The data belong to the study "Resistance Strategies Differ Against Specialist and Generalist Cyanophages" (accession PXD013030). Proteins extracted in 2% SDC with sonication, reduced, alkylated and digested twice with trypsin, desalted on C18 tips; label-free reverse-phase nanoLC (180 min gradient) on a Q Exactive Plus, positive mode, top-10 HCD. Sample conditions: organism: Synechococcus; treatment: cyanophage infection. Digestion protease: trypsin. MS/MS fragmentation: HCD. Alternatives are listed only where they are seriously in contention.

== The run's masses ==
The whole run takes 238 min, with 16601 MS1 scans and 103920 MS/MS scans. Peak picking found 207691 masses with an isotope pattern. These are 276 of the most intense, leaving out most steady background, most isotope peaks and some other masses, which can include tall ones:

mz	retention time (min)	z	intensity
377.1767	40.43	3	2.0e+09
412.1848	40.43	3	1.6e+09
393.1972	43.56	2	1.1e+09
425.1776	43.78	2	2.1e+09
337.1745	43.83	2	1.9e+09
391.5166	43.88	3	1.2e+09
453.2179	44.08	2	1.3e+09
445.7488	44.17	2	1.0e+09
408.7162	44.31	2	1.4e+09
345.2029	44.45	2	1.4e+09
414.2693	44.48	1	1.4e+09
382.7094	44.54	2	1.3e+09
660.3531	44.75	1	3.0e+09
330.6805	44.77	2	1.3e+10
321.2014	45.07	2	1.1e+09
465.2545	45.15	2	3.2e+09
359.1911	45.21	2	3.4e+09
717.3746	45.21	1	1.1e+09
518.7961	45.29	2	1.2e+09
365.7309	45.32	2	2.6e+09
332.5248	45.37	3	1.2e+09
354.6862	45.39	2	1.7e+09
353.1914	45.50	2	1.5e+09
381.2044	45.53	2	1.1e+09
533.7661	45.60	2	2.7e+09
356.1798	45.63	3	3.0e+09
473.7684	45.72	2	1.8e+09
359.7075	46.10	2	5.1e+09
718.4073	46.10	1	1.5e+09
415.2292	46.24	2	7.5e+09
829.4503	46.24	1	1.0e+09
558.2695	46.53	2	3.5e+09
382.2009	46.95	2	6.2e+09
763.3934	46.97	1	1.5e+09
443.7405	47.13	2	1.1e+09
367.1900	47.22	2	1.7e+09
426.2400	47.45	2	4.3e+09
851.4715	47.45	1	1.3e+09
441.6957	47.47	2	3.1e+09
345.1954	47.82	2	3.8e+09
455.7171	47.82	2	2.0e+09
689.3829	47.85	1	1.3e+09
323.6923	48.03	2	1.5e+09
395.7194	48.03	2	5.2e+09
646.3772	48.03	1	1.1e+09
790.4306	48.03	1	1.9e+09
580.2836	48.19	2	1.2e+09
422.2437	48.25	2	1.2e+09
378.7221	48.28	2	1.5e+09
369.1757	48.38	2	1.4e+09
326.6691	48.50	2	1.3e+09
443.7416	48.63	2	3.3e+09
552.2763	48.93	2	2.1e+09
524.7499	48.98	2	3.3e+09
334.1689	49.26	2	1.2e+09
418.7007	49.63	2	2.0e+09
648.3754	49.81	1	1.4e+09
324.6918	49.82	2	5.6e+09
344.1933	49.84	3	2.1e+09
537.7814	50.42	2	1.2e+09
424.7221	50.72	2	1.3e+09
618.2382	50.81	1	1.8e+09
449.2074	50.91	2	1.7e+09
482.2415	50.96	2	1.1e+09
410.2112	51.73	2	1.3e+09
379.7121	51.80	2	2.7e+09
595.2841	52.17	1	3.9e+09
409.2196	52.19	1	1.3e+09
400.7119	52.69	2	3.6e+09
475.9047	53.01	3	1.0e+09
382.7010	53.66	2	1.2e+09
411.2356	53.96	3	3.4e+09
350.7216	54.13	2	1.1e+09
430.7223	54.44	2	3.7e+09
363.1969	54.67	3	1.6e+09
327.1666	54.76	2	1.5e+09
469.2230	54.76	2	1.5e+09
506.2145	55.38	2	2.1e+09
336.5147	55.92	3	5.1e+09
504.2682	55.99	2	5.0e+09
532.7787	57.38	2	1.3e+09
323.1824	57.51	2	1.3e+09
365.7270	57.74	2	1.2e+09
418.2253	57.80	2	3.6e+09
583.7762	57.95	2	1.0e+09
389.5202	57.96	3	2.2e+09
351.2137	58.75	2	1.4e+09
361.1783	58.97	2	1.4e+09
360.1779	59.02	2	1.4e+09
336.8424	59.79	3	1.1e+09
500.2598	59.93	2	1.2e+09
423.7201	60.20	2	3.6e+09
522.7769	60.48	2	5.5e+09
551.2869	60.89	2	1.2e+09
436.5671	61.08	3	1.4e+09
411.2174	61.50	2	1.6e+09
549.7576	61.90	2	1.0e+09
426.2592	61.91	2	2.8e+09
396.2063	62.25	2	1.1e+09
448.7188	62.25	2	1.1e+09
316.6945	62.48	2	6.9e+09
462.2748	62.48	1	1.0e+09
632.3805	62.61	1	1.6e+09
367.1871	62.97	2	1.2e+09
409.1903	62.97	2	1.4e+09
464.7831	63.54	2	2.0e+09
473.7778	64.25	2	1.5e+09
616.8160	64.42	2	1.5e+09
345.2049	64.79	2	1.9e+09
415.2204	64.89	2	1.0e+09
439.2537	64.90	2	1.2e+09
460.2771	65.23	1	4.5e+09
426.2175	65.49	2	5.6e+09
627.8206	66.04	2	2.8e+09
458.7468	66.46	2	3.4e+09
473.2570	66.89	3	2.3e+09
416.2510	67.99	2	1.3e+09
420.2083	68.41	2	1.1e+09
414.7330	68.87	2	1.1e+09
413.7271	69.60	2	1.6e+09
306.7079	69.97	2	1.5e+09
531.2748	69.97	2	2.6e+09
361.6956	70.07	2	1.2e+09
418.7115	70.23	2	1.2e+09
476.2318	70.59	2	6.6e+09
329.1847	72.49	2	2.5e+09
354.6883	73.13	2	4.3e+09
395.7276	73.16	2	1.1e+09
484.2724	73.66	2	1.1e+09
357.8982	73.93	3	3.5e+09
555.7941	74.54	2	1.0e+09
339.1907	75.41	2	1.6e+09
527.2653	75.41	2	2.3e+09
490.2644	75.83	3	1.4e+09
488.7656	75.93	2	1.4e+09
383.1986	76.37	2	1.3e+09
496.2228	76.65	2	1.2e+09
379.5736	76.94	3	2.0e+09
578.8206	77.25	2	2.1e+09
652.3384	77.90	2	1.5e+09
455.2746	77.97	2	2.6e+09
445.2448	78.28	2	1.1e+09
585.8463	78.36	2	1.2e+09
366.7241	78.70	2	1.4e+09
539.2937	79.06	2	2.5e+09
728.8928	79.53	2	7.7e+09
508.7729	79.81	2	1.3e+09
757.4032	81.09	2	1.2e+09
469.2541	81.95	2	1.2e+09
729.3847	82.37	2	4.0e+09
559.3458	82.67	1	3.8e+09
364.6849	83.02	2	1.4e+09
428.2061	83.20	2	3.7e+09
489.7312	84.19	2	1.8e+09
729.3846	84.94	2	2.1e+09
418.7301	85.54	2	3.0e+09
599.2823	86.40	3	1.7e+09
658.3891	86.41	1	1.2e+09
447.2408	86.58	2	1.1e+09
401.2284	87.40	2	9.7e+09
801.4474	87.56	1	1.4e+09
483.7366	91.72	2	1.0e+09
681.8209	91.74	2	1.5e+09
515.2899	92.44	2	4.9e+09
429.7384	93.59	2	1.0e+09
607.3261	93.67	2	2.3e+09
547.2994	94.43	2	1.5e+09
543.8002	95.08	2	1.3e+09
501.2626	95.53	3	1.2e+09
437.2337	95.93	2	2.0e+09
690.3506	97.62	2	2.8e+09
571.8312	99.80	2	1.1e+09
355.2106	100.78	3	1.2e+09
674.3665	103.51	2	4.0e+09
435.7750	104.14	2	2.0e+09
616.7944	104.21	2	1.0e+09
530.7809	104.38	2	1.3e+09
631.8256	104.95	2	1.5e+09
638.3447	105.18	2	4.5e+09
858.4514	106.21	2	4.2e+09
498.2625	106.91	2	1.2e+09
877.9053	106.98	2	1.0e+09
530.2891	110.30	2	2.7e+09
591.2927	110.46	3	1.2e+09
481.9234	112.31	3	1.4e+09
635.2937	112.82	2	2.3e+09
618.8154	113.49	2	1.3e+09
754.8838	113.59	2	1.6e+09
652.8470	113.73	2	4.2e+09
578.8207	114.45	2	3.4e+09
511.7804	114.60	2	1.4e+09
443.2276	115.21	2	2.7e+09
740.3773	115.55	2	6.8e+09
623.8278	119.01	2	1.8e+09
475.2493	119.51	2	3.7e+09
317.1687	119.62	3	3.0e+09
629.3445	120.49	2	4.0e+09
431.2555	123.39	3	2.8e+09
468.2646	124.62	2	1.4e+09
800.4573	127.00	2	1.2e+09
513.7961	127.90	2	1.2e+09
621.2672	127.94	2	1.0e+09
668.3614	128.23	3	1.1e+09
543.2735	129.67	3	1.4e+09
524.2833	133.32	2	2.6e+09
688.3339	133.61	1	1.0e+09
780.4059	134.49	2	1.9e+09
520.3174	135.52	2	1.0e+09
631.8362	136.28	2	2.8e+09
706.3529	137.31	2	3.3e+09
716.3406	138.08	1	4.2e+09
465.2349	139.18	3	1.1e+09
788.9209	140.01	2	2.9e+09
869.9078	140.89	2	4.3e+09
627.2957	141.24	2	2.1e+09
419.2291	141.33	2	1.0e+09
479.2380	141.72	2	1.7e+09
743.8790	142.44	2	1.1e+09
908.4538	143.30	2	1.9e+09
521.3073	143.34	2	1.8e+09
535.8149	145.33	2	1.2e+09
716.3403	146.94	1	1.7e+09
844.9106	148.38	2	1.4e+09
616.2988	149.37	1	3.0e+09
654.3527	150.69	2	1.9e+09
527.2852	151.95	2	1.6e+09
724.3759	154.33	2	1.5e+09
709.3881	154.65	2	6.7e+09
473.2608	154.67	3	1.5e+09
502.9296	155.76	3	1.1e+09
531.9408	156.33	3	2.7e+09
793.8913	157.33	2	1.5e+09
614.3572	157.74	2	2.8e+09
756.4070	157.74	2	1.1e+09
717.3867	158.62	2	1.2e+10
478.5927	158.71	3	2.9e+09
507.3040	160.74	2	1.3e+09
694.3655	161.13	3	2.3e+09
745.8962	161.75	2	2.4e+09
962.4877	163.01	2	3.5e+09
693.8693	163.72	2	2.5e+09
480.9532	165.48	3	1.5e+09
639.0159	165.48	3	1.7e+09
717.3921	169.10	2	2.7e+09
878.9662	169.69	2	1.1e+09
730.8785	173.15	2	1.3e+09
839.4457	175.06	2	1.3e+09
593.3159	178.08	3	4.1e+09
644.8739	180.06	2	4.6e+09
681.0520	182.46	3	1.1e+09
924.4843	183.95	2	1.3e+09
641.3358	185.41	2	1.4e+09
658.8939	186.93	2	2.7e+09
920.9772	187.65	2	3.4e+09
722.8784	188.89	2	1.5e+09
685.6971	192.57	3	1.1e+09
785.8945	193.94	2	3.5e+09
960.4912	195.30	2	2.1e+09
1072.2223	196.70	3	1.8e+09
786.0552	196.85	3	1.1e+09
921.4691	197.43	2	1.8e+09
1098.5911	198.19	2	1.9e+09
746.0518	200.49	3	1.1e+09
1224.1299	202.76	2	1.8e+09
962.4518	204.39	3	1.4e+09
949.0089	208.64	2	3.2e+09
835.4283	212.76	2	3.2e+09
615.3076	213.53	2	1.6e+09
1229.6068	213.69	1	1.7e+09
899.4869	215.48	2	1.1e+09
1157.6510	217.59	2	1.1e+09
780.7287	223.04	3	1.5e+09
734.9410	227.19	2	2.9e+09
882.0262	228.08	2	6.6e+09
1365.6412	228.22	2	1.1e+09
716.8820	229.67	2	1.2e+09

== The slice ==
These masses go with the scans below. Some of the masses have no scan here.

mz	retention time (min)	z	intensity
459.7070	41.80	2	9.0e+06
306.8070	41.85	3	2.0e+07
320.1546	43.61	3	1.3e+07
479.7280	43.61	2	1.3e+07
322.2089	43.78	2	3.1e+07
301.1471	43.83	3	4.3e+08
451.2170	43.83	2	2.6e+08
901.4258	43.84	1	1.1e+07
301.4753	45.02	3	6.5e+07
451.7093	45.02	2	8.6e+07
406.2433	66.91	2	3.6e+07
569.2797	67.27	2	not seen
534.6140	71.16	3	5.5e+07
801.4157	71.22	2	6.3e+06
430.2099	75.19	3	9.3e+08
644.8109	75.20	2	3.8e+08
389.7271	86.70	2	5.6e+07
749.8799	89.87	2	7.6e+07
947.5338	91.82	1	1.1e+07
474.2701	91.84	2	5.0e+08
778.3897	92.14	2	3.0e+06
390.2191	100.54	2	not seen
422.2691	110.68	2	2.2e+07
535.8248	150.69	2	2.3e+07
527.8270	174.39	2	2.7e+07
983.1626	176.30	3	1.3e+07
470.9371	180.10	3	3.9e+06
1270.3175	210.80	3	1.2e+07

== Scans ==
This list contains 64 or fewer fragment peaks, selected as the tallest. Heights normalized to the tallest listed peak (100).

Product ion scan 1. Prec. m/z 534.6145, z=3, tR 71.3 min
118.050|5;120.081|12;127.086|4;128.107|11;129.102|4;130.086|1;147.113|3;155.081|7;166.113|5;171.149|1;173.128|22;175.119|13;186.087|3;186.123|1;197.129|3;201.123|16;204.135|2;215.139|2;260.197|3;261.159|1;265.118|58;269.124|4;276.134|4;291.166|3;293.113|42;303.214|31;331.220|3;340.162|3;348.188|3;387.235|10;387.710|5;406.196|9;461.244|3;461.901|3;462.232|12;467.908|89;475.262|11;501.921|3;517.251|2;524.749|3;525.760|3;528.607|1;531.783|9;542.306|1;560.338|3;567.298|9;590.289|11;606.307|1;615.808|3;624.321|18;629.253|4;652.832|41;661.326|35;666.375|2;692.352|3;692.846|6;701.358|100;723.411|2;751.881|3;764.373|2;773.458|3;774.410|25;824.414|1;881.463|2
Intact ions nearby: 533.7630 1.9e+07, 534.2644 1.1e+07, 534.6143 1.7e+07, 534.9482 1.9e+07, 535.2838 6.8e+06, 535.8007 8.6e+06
Proposed peptide: VTPGNASSDTIVERR, probability 99%
Explained peaks:
y1 175.119
y2 331.220
y2²⁺ 166.113
y6 773.458
y6²⁺ 387.235
y9²⁺ 531.783
y10²⁺ 567.298
y11²⁺ 624.321
y12²⁺ 652.832
y13²⁺ 701.358
y13³⁺ 467.908
y14²⁺ 751.881
b2 201.123
y4-NH3 542.306
y11-NH3²⁺ 615.808
y13-H2O²⁺ 692.352
y13-NH3²⁺ 692.846
a2 173.128
p-H2O³⁺ 528.607
internal-PGN 269.124
internal-PGNA 340.162

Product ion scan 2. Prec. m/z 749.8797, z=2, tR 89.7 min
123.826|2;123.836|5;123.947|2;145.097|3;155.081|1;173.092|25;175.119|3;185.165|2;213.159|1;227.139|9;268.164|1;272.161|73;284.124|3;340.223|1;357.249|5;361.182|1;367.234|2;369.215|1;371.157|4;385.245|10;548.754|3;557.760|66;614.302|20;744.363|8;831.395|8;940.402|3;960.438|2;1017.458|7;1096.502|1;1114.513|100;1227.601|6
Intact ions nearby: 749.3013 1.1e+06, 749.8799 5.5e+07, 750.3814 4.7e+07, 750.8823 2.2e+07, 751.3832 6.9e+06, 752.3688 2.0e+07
Proposed peptide: TAVLPGESPQSAADR, probability 99%
Explained peaks:
y1 175.119
y3 361.182
y7 744.363
y8 831.395
y9 960.438
y10 1017.458
y11 1114.513
y11²⁺ 557.760
y12 1227.601
y12²⁺ 614.302
b2 173.092
b3 272.161
b4 385.245
y11-H2O 1096.502
y11-H2O²⁺ 548.754
b2-H2O 155.081
b4-H2O 367.234
a2 145.097
a4 357.249
internal-VL-CO 185.165
internal-VL 213.159
internal-LPG 268.164
internal-PGE 284.124
internal-PGES 371.157

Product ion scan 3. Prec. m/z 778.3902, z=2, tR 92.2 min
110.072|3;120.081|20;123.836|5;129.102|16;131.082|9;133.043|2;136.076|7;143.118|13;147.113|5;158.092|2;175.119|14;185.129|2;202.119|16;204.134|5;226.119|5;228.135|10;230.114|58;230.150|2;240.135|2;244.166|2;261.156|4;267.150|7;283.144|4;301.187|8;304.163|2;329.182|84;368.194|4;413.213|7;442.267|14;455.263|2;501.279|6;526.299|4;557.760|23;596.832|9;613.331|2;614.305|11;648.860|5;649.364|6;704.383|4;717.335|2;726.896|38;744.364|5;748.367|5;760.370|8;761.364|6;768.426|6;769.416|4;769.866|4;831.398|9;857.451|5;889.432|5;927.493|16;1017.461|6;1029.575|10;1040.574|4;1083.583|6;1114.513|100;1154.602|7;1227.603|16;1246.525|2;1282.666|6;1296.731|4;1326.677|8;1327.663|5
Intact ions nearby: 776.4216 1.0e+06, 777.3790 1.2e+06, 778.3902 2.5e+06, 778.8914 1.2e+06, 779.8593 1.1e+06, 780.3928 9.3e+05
Relative to scan 2, the neutral mass is about 57.02 Da heavier. Recurring here: scan 2's y1, y7, y8, y10, y11, y11²⁺, y12 and y12²⁺. Moved by the same mass: that scan's b2 to 230.114, b3 to 329.182, b4 to 442.267.
Proposed peptide: (cam)-TAVLPGESPQSAADR, probability 70%
Explained peaks:
y1 175.119
y7 744.364
y8 831.398
y10 1017.461
y11 1114.513
y11²⁺ 557.760
y12 1227.603
y12²⁺ 614.305
y13 1326.677
b2 230.114
b3 329.182
b4 442.267
y1-NH3 158.092
a1 131.082
a2 202.119
a3 301.187
internal-PQ 226.119

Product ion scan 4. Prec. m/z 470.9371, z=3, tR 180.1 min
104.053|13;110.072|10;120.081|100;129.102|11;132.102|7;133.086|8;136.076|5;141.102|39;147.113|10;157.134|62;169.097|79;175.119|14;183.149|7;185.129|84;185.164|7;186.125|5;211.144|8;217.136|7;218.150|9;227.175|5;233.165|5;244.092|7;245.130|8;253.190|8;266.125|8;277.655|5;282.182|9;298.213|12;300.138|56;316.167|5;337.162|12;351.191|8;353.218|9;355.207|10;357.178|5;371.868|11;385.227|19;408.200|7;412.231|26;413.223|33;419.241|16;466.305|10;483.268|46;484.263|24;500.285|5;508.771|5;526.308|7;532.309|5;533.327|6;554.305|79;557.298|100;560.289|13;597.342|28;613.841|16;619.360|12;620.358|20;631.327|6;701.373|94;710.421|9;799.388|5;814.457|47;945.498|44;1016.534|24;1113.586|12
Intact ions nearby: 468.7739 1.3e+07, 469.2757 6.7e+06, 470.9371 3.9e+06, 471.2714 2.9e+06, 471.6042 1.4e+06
Proposed peptide: LAIPAMLFAAGHAK, probability 99%
Explained peaks:
y1 147.113
y2 218.150
y3 355.207
y4 412.231
y5 483.268
y6 554.305
y6²⁺ 277.655
y7 701.373
y7²⁺ 351.191
y8 814.457
y9 945.498
y10 1016.534
y10²⁺ 508.771
y11 1113.586
y11²⁺ 557.298
y11³⁺ 371.868
y12²⁺ 613.841
b2 185.129
b3 298.213
b5 466.305
b6 597.342
b7 710.421
y1-H2O 129.102
a2 157.134
internal-PA-CO 141.102
internal-PA 169.097
internal-IP-CO 183.149
internal-IP 211.144
internal-ML-CO 217.136
internal-ML 245.130
internal-AGH 266.125
internal-AIP 282.182
internal-PAM 300.138
internal-AML 316.167
internal-AAGH 337.162
internal-AIPA 353.218
internal-IPAM 413.223
internal-PAMLF 560.289
internal-PAMLFA 631.327
Imm-M 104.053
Imm-H 110.072
Imm-F 120.081

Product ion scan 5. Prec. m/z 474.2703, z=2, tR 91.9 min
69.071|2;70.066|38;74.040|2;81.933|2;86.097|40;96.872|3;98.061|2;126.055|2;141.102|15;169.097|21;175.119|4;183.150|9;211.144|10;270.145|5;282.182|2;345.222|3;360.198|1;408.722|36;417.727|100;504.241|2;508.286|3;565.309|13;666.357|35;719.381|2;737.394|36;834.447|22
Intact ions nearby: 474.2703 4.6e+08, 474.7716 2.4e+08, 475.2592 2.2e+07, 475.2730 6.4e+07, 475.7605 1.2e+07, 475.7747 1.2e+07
Proposed peptide: IPATGYGIR, probability 99%
Explained peaks:
y1 175.119
y3 345.222
y4 508.286
y5 565.309
y6 666.357
y7 737.394
y8 834.447
y8²⁺ 417.727
b2 211.144
b3 282.182
y7-H2O 719.381
y7-H2O²⁺ 360.198
y8-H2O²⁺ 408.722
a2 183.150
internal-PA-CO 141.102
internal-PA 169.097
internal-PAT 270.145
Imm-P 70.066
Imm-L/I 86.097

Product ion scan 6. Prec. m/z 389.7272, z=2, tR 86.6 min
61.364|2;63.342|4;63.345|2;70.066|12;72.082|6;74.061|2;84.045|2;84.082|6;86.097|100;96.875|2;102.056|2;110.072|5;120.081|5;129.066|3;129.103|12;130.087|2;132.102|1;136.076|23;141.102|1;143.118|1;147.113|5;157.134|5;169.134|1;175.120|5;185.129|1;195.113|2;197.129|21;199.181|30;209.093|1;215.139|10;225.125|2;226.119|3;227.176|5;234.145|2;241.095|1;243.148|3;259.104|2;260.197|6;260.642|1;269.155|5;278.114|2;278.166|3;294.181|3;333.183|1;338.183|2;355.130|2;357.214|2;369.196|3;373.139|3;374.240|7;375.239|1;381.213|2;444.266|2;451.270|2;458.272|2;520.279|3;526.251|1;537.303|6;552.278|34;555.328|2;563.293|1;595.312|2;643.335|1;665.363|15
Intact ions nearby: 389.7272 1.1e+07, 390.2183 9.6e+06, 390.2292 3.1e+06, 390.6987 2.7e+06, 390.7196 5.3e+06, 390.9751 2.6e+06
Proposed peptide: LLGNSFK, probability 90%
Explained peaks:
y1 147.113
y2 294.181
y3 381.213
y5 552.278
y6 665.363
y6²⁺ 333.183
b2 227.176
y1-H2O 129.103
y1-NH3 130.087
a2 199.181
internal-GNS-H2O 241.095
internal-GNS 259.104
Imm-K-NH3 84.082
Imm-L/I 86.097
Imm-F 120.081

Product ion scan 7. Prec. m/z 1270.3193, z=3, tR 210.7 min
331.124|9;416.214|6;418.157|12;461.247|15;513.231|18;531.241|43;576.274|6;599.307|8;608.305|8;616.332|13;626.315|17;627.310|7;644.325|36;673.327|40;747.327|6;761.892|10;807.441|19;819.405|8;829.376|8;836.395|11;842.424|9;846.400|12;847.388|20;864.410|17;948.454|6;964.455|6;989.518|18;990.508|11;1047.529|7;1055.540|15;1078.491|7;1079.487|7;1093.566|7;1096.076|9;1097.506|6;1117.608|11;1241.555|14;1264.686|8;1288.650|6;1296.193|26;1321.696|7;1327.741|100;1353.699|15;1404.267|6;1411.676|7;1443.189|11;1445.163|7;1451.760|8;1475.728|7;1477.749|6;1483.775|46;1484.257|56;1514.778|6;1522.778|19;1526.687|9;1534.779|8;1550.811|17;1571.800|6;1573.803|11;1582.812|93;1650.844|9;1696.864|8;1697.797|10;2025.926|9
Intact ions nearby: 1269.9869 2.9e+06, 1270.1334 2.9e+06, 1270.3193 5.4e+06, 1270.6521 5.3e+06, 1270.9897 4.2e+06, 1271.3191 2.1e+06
Proposed peptide: LSSQDIPTPYN(deam)GSLENLTIIQPHQIVEAAQQM(ox)VR selected as M+1, probability 90%
Explained peaks:
y7 819.405
y8 948.454
y9 1047.529
y11 1288.650
y13 1522.778
y13²⁺ 761.892
y14 1650.844
y17²⁺ 989.518
y23²⁺ 1296.193
y24²⁺ 1353.699
y26²⁺ 1483.775
y28²⁺ 1582.812
y30²⁺ 1696.864
b4 416.214
b5 531.241
b6 644.325
b8 842.424
y24-CH4SO²⁺ 1321.696
y26-CH4SO²⁺ 1451.760
y28-CH4SO²⁺ 1550.811
y28-H2O²⁺ 1573.803
b5-H2O 513.231
b6-H2O 626.315
b6-NH3 627.310
a6 616.332
internal-SQD 331.124
internal-SSQD 418.157

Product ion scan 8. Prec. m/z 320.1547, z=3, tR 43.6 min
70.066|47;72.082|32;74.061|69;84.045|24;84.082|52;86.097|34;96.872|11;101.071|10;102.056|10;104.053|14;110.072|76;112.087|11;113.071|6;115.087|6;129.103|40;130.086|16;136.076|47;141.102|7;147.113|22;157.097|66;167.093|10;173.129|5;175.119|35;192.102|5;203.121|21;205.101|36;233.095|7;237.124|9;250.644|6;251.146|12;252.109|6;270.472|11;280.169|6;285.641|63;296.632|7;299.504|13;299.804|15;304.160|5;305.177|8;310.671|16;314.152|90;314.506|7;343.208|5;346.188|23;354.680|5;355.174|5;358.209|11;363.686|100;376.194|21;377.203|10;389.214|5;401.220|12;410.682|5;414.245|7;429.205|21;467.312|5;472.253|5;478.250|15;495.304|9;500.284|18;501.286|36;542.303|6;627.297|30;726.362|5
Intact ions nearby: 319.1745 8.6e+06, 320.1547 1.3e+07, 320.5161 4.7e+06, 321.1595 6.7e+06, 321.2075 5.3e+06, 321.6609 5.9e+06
Proposed peptide: TMVGH(cam)NSR, probability 90%
Explained peaks:
y1 175.119
y3 376.194
y4²⁺ 285.641
y5 627.297
y5²⁺ 314.152
y6 726.362
y6²⁺ 363.686
y7²⁺ 429.205
b2 233.095
y6-H2O²⁺ 354.680
y6-NH3²⁺ 355.174
a1 74.061
a2 205.101
internal-VG-CO 129.103
internal-VG 157.097
internal-GH(cam) 252.109
Imm-V 72.082
Imm-M 104.053
Imm-H 110.072
Imm-R-NH3 112.087

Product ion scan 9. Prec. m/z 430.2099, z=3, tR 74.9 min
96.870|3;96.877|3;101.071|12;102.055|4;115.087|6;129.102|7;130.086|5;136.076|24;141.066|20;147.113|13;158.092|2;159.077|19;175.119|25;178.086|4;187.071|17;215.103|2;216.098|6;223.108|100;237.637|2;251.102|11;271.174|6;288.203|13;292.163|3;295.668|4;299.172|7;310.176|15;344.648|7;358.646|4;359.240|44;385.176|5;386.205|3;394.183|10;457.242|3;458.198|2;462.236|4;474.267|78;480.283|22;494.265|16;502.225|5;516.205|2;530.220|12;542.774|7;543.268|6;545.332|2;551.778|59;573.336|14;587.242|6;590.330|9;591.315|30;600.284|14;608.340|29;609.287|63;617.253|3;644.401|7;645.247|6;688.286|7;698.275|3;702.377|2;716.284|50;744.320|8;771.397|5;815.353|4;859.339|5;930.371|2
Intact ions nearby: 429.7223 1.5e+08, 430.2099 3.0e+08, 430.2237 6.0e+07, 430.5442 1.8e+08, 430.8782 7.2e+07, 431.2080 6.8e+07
Proposed peptide: ADDREEVDALR, probability 99%
Explained peaks:
y1 175.119
y2 288.203
y3 359.240
y4 474.267
y4²⁺ 237.637
y5 573.336
y6 702.377
y8²⁺ 494.265
y9²⁺ 551.778
y10²⁺ 609.287
b2 187.071
b4 458.198
b5 587.242
b6 716.284
b6²⁺ 358.646
b7 815.353
y1-NH3 158.092
y2-NH3 271.174
y4-NH3 457.242
y9-H2O²⁺ 542.774
y9-NH3²⁺ 543.268
y10-H2O²⁺ 600.284
b6-H2O 698.275
a2 159.077
a6 688.286
internal-VD 215.103
internal-DDRE 516.205
internal-DREE 530.220
Imm-E 102.055

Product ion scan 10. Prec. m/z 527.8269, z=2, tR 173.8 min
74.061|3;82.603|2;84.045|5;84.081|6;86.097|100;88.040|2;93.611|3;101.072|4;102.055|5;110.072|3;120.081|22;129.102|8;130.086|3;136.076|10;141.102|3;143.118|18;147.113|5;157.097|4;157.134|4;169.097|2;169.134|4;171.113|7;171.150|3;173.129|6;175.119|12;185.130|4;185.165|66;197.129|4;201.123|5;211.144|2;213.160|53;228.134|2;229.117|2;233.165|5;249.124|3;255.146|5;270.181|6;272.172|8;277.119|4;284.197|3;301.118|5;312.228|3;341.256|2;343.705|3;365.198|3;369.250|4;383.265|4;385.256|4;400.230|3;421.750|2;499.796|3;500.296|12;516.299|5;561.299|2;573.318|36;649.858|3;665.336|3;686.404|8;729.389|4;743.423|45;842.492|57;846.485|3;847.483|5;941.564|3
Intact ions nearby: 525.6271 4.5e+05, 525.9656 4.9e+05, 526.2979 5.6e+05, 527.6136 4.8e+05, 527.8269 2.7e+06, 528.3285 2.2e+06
Proposed peptide: LVVGLGMLPR, probability 99%
Explained peaks:
y1 175.119
y2 272.172
y3 385.256
y4 516.299
y5 573.318
y6 686.404
y6²⁺ 343.705
y7 743.423
y8 842.492
y8²⁺ 421.750
y9 941.564
b2 213.160
b3 312.228
b4 369.250
y2-NH3 255.146
a2 185.165
a4 341.256
internal-VG-CO 129.102
internal-GL-CO 143.118
internal-VG 157.097
internal-GL 171.113
internal-LP 211.144
internal-GLG 228.134
internal-VGL 270.181
Imm-L/I 86.097

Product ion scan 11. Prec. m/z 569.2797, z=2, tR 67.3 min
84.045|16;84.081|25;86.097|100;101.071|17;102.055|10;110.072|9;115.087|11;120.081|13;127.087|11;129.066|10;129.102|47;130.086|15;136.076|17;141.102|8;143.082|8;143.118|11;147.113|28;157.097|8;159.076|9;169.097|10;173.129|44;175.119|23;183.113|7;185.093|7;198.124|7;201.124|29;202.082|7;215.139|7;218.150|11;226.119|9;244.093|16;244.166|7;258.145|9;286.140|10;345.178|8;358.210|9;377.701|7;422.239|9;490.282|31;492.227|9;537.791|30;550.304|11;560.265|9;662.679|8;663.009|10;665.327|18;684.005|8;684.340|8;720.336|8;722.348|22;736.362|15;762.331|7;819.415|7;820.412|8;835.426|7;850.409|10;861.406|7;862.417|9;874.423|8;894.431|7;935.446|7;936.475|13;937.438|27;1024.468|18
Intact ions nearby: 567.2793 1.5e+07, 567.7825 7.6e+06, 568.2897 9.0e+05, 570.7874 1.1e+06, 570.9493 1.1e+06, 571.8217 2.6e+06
Proposed peptide: LSSNADQGFAK, probability 99%
Explained peaks:
y1 147.113
y2 218.150
y4 422.239
y5 550.304
y6 665.327
y7 736.362
y8 850.409
y9 937.438
y10 1024.468
b2 201.124
y1-H2O 129.102
y1-NH3 130.086
b2-H2O 183.113
a2 173.129
Imm-Q-NH3 84.045
Imm-K-NH3 84.081
Imm-L/I 86.097
Imm-Q 101.071
Imm-F 120.081

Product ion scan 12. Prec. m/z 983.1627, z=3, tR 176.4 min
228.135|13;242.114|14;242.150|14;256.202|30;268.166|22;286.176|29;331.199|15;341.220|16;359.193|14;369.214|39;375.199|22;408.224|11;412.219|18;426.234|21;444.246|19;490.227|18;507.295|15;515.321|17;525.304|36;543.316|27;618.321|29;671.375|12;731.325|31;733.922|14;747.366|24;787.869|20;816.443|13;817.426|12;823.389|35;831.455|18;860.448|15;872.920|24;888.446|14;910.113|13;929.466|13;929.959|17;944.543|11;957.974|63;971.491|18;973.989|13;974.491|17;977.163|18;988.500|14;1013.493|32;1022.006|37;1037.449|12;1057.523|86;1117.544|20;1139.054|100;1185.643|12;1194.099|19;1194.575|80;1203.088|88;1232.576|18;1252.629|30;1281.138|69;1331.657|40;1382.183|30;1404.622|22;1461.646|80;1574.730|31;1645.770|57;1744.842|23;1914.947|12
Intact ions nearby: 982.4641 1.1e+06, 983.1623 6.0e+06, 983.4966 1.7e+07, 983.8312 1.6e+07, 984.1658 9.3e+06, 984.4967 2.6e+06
Proposed peptide: ALTTGVQYAQGLVALGGDDEQLEKDNNK, probability 99%
Explained peaks:
y3 375.199
y4 490.227
y5 618.321
y6 747.366
y7 860.448
y8 988.500
y9 1117.544
y10 1232.576
y12 1404.622
y13 1461.646
y13²⁺ 731.325
y14 1574.730
y14²⁺ 787.869
y15 1645.770
y15²⁺ 823.389
y16 1744.842
y16²⁺ 872.920
y17²⁺ 929.466
y18 1914.947
y18²⁺ 957.974
y19²⁺ 1022.006
y20²⁺ 1057.523
y21²⁺ 1139.054
y22²⁺ 1203.088
y23²⁺ 1252.629
y24²⁺ 1281.138
y25²⁺ 1331.657
y26²⁺ 1382.183
b3 286.176
b5 444.246
b6 543.316
b7 671.375
y8-NH3 971.491
y19-NH3²⁺ 1013.493
y22-NH3²⁺ 1194.575
b3-H2O 268.166
b4-H2O 369.214
b5-H2O 426.234
b6-H2O 525.304
b9-NH3 888.446
a6 515.321
p-H2O³⁺ 977.163
internal-VQ 228.135
internal-QL 242.150
internal-GLVA 341.220
internal-TTGV 359.193

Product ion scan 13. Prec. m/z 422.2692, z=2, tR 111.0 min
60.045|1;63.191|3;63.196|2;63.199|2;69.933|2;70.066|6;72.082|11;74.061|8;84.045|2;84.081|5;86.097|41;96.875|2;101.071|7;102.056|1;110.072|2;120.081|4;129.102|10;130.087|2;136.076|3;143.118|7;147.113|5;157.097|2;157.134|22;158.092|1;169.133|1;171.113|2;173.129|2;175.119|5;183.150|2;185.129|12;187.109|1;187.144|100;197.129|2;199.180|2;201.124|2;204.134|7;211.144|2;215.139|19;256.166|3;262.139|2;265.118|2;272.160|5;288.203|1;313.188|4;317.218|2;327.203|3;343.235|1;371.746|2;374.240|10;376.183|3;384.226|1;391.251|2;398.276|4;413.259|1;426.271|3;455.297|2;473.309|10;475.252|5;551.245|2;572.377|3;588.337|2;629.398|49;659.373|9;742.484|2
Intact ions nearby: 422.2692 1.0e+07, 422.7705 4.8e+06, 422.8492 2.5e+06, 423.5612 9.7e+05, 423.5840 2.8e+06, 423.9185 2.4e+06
Proposed peptide: TLGVVGLGK, probability 99%
Explained peaks:
y1 147.113
y2 204.134
y3 317.218
y4 374.240
y5 473.309
y6 572.377
y7 629.398
y8 742.484
y8²⁺ 371.746
b2 215.139
b3 272.160
y1-H2O 129.102
y1-NH3 130.087
y2-NH3 187.109
b2-H2O 197.129
a1 74.061
a2 187.144
p-H2O²⁺ 413.259
internal-LG-CO 143.118
internal-GV 157.097
internal-LG 171.113
internal-GVV 256.166
internal-GVVG 313.188
internal-VGLG 327.203
Imm-V 72.082
Imm-K-NH3 84.081
Imm-L/I 86.097

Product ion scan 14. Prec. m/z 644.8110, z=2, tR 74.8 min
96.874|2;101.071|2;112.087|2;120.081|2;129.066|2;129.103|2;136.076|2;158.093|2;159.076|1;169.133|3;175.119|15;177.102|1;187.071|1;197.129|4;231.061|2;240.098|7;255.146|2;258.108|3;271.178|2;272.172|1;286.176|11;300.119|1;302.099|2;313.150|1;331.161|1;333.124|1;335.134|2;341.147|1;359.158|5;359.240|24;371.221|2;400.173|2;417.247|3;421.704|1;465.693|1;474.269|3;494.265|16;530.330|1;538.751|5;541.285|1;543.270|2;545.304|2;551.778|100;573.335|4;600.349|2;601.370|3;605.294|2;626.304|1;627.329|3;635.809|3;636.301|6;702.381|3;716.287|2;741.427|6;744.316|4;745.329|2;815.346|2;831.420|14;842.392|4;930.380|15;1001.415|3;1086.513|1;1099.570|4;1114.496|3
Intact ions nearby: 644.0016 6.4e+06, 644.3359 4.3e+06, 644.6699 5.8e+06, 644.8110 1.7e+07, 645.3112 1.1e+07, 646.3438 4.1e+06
The same neutral mass as scan 9, in a different charge state and at about the same time. The peaks in common include scan 9's b7, y1, y3, y4, y5, y6, y8²⁺ and y9²⁺.
Proposed peptide: ADDREEVDALR, probability 99%
Explained peaks:
y1 175.119
y3 359.240
y4 474.269
y5 573.335
y6 702.381
y7 831.420
y8²⁺ 494.265
y9²⁺ 551.778
b2 187.071
b3 302.099
b6 716.287
b7 815.346
b8 930.380
b8²⁺ 465.693
b9 1001.415
b10 1114.496
y1-NH3 158.093
y2-NH3 271.178
y9-NH3²⁺ 543.270
a2 159.076
a10 1086.513
p-H2O²⁺ 635.809
p-NH3²⁺ 636.301
internal-DD 231.061
Imm-R-NH3 112.087

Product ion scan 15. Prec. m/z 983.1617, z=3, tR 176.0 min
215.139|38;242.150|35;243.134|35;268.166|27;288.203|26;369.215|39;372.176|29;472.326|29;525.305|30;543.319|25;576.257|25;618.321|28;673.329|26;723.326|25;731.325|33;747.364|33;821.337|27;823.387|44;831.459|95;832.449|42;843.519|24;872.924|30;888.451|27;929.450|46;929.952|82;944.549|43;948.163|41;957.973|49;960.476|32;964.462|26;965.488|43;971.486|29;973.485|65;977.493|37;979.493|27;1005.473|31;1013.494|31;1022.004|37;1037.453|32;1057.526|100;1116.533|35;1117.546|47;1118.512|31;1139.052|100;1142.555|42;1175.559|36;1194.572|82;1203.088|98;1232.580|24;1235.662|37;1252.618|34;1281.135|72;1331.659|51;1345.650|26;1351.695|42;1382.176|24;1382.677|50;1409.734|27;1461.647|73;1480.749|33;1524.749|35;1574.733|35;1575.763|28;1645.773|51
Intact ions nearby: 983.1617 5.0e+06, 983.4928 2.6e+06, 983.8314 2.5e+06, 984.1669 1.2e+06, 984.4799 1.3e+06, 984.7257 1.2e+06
Same precursor as scan 12 and at about the same time. The peaks in common include that scan's y19²⁺, y20²⁺, y21²⁺, y22²⁺, y23²⁺, y24²⁺, y25²⁺ and y26²⁺.
Proposed peptide: ALTTGVQYAQGLVALGGDDEQLEKDNNK, probability 99%
Explained peaks:
y5 618.321
y6 747.364
y9 1117.546
y10 1232.580
y13 1461.647
y13²⁺ 731.325
y14 1574.733
y15 1645.773
y15²⁺ 823.387
y16²⁺ 872.924
y18²⁺ 957.973
y19²⁺ 1022.004
y20²⁺ 1057.526
y21²⁺ 1139.052
y22²⁺ 1203.088
y23²⁺ 1252.618
y24²⁺ 1281.135
y25²⁺ 1331.659
y26²⁺ 1382.176
b6 543.319
y8-NH3 971.486
y19-NH3²⁺ 1013.494
y22-NH3²⁺ 1194.572
b3-H2O 268.166
b4-H2O 369.215
b6-H2O 525.305
b9-NH3 888.451
p-NH3³⁺ 977.493
internal-LT 215.139
internal-QL 242.150
internal-LE 243.134
y26²⁺ iso1 1382.677

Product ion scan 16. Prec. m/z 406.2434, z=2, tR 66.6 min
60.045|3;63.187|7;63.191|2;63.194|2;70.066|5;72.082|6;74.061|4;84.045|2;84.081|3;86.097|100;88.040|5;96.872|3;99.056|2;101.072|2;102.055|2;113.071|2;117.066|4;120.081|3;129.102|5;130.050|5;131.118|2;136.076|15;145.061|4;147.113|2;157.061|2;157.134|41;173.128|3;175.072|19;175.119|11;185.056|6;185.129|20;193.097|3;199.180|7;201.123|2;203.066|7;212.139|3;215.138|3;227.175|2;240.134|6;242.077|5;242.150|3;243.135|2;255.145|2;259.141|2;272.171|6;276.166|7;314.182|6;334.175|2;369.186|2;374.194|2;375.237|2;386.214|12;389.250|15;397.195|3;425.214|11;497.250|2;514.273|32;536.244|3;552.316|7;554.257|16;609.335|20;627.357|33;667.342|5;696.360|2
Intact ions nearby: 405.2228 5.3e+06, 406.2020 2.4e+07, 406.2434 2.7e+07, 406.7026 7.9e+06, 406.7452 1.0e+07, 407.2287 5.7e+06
Proposed peptide: ALIQNPR, probability 99%
Explained peaks:
y1 175.119
y2 272.171
y3 386.214
y4 514.273
y5 627.357
y5²⁺ 314.182
b2 185.129
y2-NH3 255.145
y3-NH3 369.186
y4-NH3 497.250
a2 157.134
internal-LI-CO 199.180
internal-LI 227.175
internal-IQ 242.150
Imm-P 70.066
Imm-Q-NH3 84.045
Imm-L/I 86.097
Imm-Q 101.072

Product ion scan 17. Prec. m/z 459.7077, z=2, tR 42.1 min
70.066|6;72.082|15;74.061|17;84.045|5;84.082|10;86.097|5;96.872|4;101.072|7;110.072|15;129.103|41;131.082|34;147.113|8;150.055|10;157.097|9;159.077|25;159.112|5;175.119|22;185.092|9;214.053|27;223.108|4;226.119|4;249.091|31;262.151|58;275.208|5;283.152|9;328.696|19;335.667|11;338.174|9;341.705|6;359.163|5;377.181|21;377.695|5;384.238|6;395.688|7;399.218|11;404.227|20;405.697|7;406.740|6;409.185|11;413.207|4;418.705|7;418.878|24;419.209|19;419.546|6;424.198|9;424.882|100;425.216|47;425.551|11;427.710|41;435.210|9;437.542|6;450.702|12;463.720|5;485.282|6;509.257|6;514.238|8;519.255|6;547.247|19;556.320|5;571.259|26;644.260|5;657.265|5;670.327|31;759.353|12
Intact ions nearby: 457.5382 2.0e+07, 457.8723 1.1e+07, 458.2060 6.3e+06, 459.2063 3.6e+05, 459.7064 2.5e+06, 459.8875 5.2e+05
Proposed peptide: TM(ox)VGHN(deam)SR, probability 99%
Explained peaks:
y1 175.119
y2 262.151
y3 377.181
y4 514.238
y5 571.259
y6 670.327
y6²⁺ 335.667
y7²⁺ 409.185
b2 249.091
b6 657.265
b2-CH4SO 185.092
a1 74.061
p-CH4SO²⁺ 427.710
p-H2O²⁺ 450.702
Imm-V 72.082
Imm-H 110.072

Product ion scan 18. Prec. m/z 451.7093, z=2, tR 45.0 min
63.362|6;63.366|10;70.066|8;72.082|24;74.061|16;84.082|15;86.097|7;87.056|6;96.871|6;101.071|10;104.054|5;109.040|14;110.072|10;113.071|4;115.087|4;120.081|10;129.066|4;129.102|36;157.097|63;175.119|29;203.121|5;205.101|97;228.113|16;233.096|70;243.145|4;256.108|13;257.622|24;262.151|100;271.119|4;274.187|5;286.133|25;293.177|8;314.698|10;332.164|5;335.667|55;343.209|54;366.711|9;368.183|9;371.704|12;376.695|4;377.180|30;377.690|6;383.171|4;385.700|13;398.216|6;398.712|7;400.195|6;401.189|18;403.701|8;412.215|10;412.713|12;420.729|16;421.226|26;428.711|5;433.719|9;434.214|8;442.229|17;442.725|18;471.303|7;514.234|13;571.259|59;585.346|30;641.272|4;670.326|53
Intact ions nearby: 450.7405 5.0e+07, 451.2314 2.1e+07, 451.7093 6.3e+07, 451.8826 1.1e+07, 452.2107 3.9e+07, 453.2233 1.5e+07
Relative to scan 17, the neutral mass is about 16.00 Da lighter. The peaks in common include that scan's y1, y2, y3, y4, y5, y6 and y6²⁺. Shifted by that mass, divided by the ion's charge: scan 17's b2 to 233.096, b6 to 641.272, y7²⁺ to 401.189.
Proposed peptide: TMVGHN(deam)SR, probability 99%
Explained peaks:
y1 175.119
y2 262.151
y3 377.180
y4 514.234
y4²⁺ 257.622
y5 571.259
y5²⁺ 286.133
y6 670.326
y6²⁺ 335.667
y7²⁺ 401.189
b2 233.096
b3 332.164
b6 641.272
a1 74.061
a2 205.101
internal-VG-CO 129.102
internal-VG 157.097
Imm-V 72.082
Imm-M 104.054
Imm-H 110.072

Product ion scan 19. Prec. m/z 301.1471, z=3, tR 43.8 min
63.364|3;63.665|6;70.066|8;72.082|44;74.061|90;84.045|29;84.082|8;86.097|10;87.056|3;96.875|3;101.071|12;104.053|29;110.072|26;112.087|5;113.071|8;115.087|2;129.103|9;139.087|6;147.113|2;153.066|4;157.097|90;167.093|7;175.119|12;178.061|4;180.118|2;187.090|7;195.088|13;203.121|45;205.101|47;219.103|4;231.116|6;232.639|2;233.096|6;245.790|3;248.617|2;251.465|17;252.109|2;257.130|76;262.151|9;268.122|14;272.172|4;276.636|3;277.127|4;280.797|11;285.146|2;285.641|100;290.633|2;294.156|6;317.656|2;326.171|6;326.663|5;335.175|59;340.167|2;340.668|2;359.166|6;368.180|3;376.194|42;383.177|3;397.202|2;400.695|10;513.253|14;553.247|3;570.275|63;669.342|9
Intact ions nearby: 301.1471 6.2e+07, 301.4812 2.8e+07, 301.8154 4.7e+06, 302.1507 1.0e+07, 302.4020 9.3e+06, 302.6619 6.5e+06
Relative to scan 8, this peptide measures about 57.02 Da lighter. Recurring here: that scan's b2, y1 and y3. Moved by the same mass, divided by the ion's charge: that scan's y4²⁺ to 257.130, y5 to 570.275, y5²⁺ to 285.641, y6 to 669.342, y6²⁺ to 335.175.
Proposed peptide: TMVGHNSR, probability 90%
Explained peaks:
y1 175.119
y2 262.151
y3 376.194
y4 513.253
y4²⁺ 257.130
y5 570.275
y5²⁺ 285.641
y6 669.342
y6²⁺ 335.175
y7²⁺ 400.695
b2 233.096
y3-NH3 359.166
y4-NH3²⁺ 248.617
y5-NH3 553.247
y5-H2O²⁺ 276.636
y5-NH3²⁺ 277.127
y6-H2O²⁺ 326.171
y6-NH3²⁺ 326.663
a1 74.061
a2 205.101
internal-VG-CO 129.103
internal-VG 157.097
internal-GH-CO 167.093
internal-GH 195.088
internal-MV-CO 203.121
internal-MV 231.116
internal-HN 252.109
internal-VGH 294.156
Imm-V 72.082
Imm-N 87.056
Imm-M 104.053
Imm-H 110.072
Imm-R-NH3 112.087

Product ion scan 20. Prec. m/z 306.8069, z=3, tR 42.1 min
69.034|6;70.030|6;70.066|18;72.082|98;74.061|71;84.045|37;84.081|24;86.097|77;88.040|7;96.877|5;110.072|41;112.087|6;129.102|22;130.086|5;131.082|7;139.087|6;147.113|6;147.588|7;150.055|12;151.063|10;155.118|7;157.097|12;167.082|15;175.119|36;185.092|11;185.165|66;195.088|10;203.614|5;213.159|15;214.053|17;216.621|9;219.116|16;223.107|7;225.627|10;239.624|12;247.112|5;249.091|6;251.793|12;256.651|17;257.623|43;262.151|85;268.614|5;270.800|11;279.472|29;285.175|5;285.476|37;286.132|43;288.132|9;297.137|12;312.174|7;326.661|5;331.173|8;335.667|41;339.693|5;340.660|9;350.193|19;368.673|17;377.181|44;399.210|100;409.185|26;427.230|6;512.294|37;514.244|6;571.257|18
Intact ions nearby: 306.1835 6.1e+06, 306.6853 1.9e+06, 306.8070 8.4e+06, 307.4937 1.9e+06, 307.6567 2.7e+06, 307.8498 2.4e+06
Same neutral mass as scan 17, in a different charge state and at about the same time. The peaks in common include that scan's b2, y1, y2, y3, y4, y5, y6²⁺ and y7²⁺.
Proposed peptide: TM(ox)VGHN(deam)SR, probability 99%
Explained peaks:
y1 175.119
y2 262.151
y3 377.181
y4 514.244
y4²⁺ 257.623
y5 571.257
y5²⁺ 286.132
y6²⁺ 335.667
y7²⁺ 409.185
b2 249.091
y6-H2O²⁺ 326.661
b2-CH4SO 185.092
a1 74.061
p-CH4SO³⁺ 285.476
internal-VG-CO 129.102
internal-VG 157.097
internal-GH 195.088
internal-M(ox)V-CO 219.116
internal-M(ox)V 247.112
Imm-V 72.082
Imm-H 110.072
Imm-R-NH3 112.087

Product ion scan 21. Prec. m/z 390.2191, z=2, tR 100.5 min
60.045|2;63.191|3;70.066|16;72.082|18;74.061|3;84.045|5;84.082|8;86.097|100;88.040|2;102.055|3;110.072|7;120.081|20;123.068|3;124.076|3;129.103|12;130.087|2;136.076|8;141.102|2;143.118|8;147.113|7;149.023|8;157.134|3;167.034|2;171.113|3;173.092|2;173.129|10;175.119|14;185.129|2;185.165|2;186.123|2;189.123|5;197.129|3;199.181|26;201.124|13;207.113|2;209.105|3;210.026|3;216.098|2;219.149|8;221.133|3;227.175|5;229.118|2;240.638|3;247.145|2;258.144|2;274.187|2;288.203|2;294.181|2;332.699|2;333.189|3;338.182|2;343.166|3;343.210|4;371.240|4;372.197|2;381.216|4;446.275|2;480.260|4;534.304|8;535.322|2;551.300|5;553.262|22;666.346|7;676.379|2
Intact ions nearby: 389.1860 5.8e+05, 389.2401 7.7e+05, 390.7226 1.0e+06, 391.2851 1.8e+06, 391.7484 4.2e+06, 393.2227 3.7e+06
Relative to scan 6, this peptide measures about 0.98 Da heavier. Recurring here: that scan's b2, y1, y2 and y3. Moved by the same mass: that scan's y5 to 553.262, y6 to 666.346.
Proposed peptide: LLGN(deam)SFK, probability 70%
Explained peaks:
y1 147.113
y2 294.181
y3 381.216
y5 553.262
y6 666.346
b2 227.175
y1-H2O 129.103
y1-NH3 130.087
a2 199.181
internal-LG-CO 143.118
internal-LG 171.113
Imm-S 60.045
Imm-K-NH3 84.082
Imm-L/I 86.097
Imm-F 120.081

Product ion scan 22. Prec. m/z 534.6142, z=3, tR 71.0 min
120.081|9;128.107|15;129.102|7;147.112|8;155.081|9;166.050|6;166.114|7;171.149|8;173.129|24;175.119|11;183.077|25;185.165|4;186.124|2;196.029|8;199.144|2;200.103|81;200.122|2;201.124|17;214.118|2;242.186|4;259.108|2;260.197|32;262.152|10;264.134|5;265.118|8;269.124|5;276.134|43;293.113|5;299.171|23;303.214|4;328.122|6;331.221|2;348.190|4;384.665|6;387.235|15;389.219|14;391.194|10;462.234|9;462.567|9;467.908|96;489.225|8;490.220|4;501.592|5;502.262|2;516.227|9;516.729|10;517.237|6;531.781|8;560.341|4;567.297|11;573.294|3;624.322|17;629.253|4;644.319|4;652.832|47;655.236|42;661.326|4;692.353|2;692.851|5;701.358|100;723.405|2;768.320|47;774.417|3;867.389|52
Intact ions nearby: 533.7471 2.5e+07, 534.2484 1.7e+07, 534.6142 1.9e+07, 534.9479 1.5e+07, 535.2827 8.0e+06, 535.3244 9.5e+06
Same precursor as scan 1 and at about the same time. Shared peaks include scan 1's y2²⁺, y6²⁺, y9²⁺, y10²⁺, y11²⁺, y12²⁺, y13²⁺ and y13³⁺.
Proposed peptide: VTPGNASSDTIVERR, probability 99%
Explained peaks:
y1 175.119
y2 331.221
y2²⁺ 166.114
y6²⁺ 387.235
y9²⁺ 531.781
y10²⁺ 567.297
y11²⁺ 624.322
y12²⁺ 652.832
y13²⁺ 701.358
y13³⁺ 467.908
y14³⁺ 501.592
b2 201.124
y12-NH3²⁺ 644.319
y13-H2O²⁺ 692.353
y13-NH3²⁺ 692.851
a2 173.129
internal-PGN 269.124

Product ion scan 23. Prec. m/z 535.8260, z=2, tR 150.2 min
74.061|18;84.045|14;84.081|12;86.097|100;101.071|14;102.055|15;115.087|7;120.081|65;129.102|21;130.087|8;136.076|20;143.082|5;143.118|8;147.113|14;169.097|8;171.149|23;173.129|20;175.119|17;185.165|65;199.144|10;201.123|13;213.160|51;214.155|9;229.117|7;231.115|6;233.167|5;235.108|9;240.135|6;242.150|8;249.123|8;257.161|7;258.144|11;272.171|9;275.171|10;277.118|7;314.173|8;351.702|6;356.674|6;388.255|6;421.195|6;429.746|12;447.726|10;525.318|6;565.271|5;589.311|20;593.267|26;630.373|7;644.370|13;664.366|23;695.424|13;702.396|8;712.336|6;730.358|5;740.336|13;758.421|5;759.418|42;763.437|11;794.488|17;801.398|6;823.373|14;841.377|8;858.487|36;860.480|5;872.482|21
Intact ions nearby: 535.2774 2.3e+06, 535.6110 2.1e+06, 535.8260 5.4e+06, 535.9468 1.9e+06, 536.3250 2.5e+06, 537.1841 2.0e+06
Relative to scan 10, the neutral mass is about 16.00 Da heavier. Shared peaks include that scan's b2, y1 and y2. Moved by the same mass, divided by the ion's charge: scan 10's y5 to 589.311, y6 to 702.396, y6²⁺ to 351.702, y7 to 759.418, y8 to 858.487.
Proposed peptide: LVVGLGM(ox)LPR, probability 99%
Explained peaks:
y1 175.119
y2 272.171
y5 589.311
y6 702.396
y6²⁺ 351.702
y7 759.418
y8 858.487
y8²⁺ 429.746
b2 213.160
y7-CH4SO 695.424
y8-CH4SO 794.488
a2 185.165
Imm-L/I 86.097
Likely interfering peptide: YRGSEFTVEFLQK/3 at m/z 535.28, with y1 147.113, y2 275.171, y3 388.255, b5 593.267, y5 664.366, b6 740.336, y6 763.437

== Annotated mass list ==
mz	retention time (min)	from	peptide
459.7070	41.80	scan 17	TM(ox)VGHN(deam)SR
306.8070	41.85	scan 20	TM(ox)VGHN(deam)SR
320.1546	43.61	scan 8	TMVGH(cam)NSR
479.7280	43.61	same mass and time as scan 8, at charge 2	TMVGH(cam)NSR
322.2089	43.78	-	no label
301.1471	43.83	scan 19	TMVGHNSR
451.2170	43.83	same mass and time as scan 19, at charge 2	TMVGHNSR
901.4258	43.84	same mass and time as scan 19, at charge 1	TMVGHNSR
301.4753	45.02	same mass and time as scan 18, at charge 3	TMVGHN(deam)SR
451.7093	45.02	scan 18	TMVGHN(deam)SR
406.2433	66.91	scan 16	ALIQNPR
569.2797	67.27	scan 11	LSSNADQGFAK
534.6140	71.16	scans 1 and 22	VTPGNASSDTIVERR
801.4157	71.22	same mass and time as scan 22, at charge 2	VTPGNASSDTIVERR
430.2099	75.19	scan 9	ADDREEVDALR
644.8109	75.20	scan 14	ADDREEVDALR
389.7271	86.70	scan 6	LLGNSFK
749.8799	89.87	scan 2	TAVLPGESPQSAADR
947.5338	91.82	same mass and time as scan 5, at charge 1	IPATGYGIR
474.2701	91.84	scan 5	IPATGYGIR
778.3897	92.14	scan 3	(cam)-TAVLPGESPQSAADR (uncertain)
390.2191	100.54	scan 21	LLGN(deam)SFK (uncertain)
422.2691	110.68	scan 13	TLGVVGLGK
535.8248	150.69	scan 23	LVVGLGM(ox)LPR
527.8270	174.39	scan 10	LVVGLGMLPR
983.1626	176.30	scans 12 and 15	ALTTGVQYAQGLVALGGDDEQLEKDNNK
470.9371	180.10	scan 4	LAIPAMLFAAGHAK
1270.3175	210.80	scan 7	LSSQDIPTPYN(deam)GSLENLTIIQPHQIVEAAQQM(ox)VR selected as M+1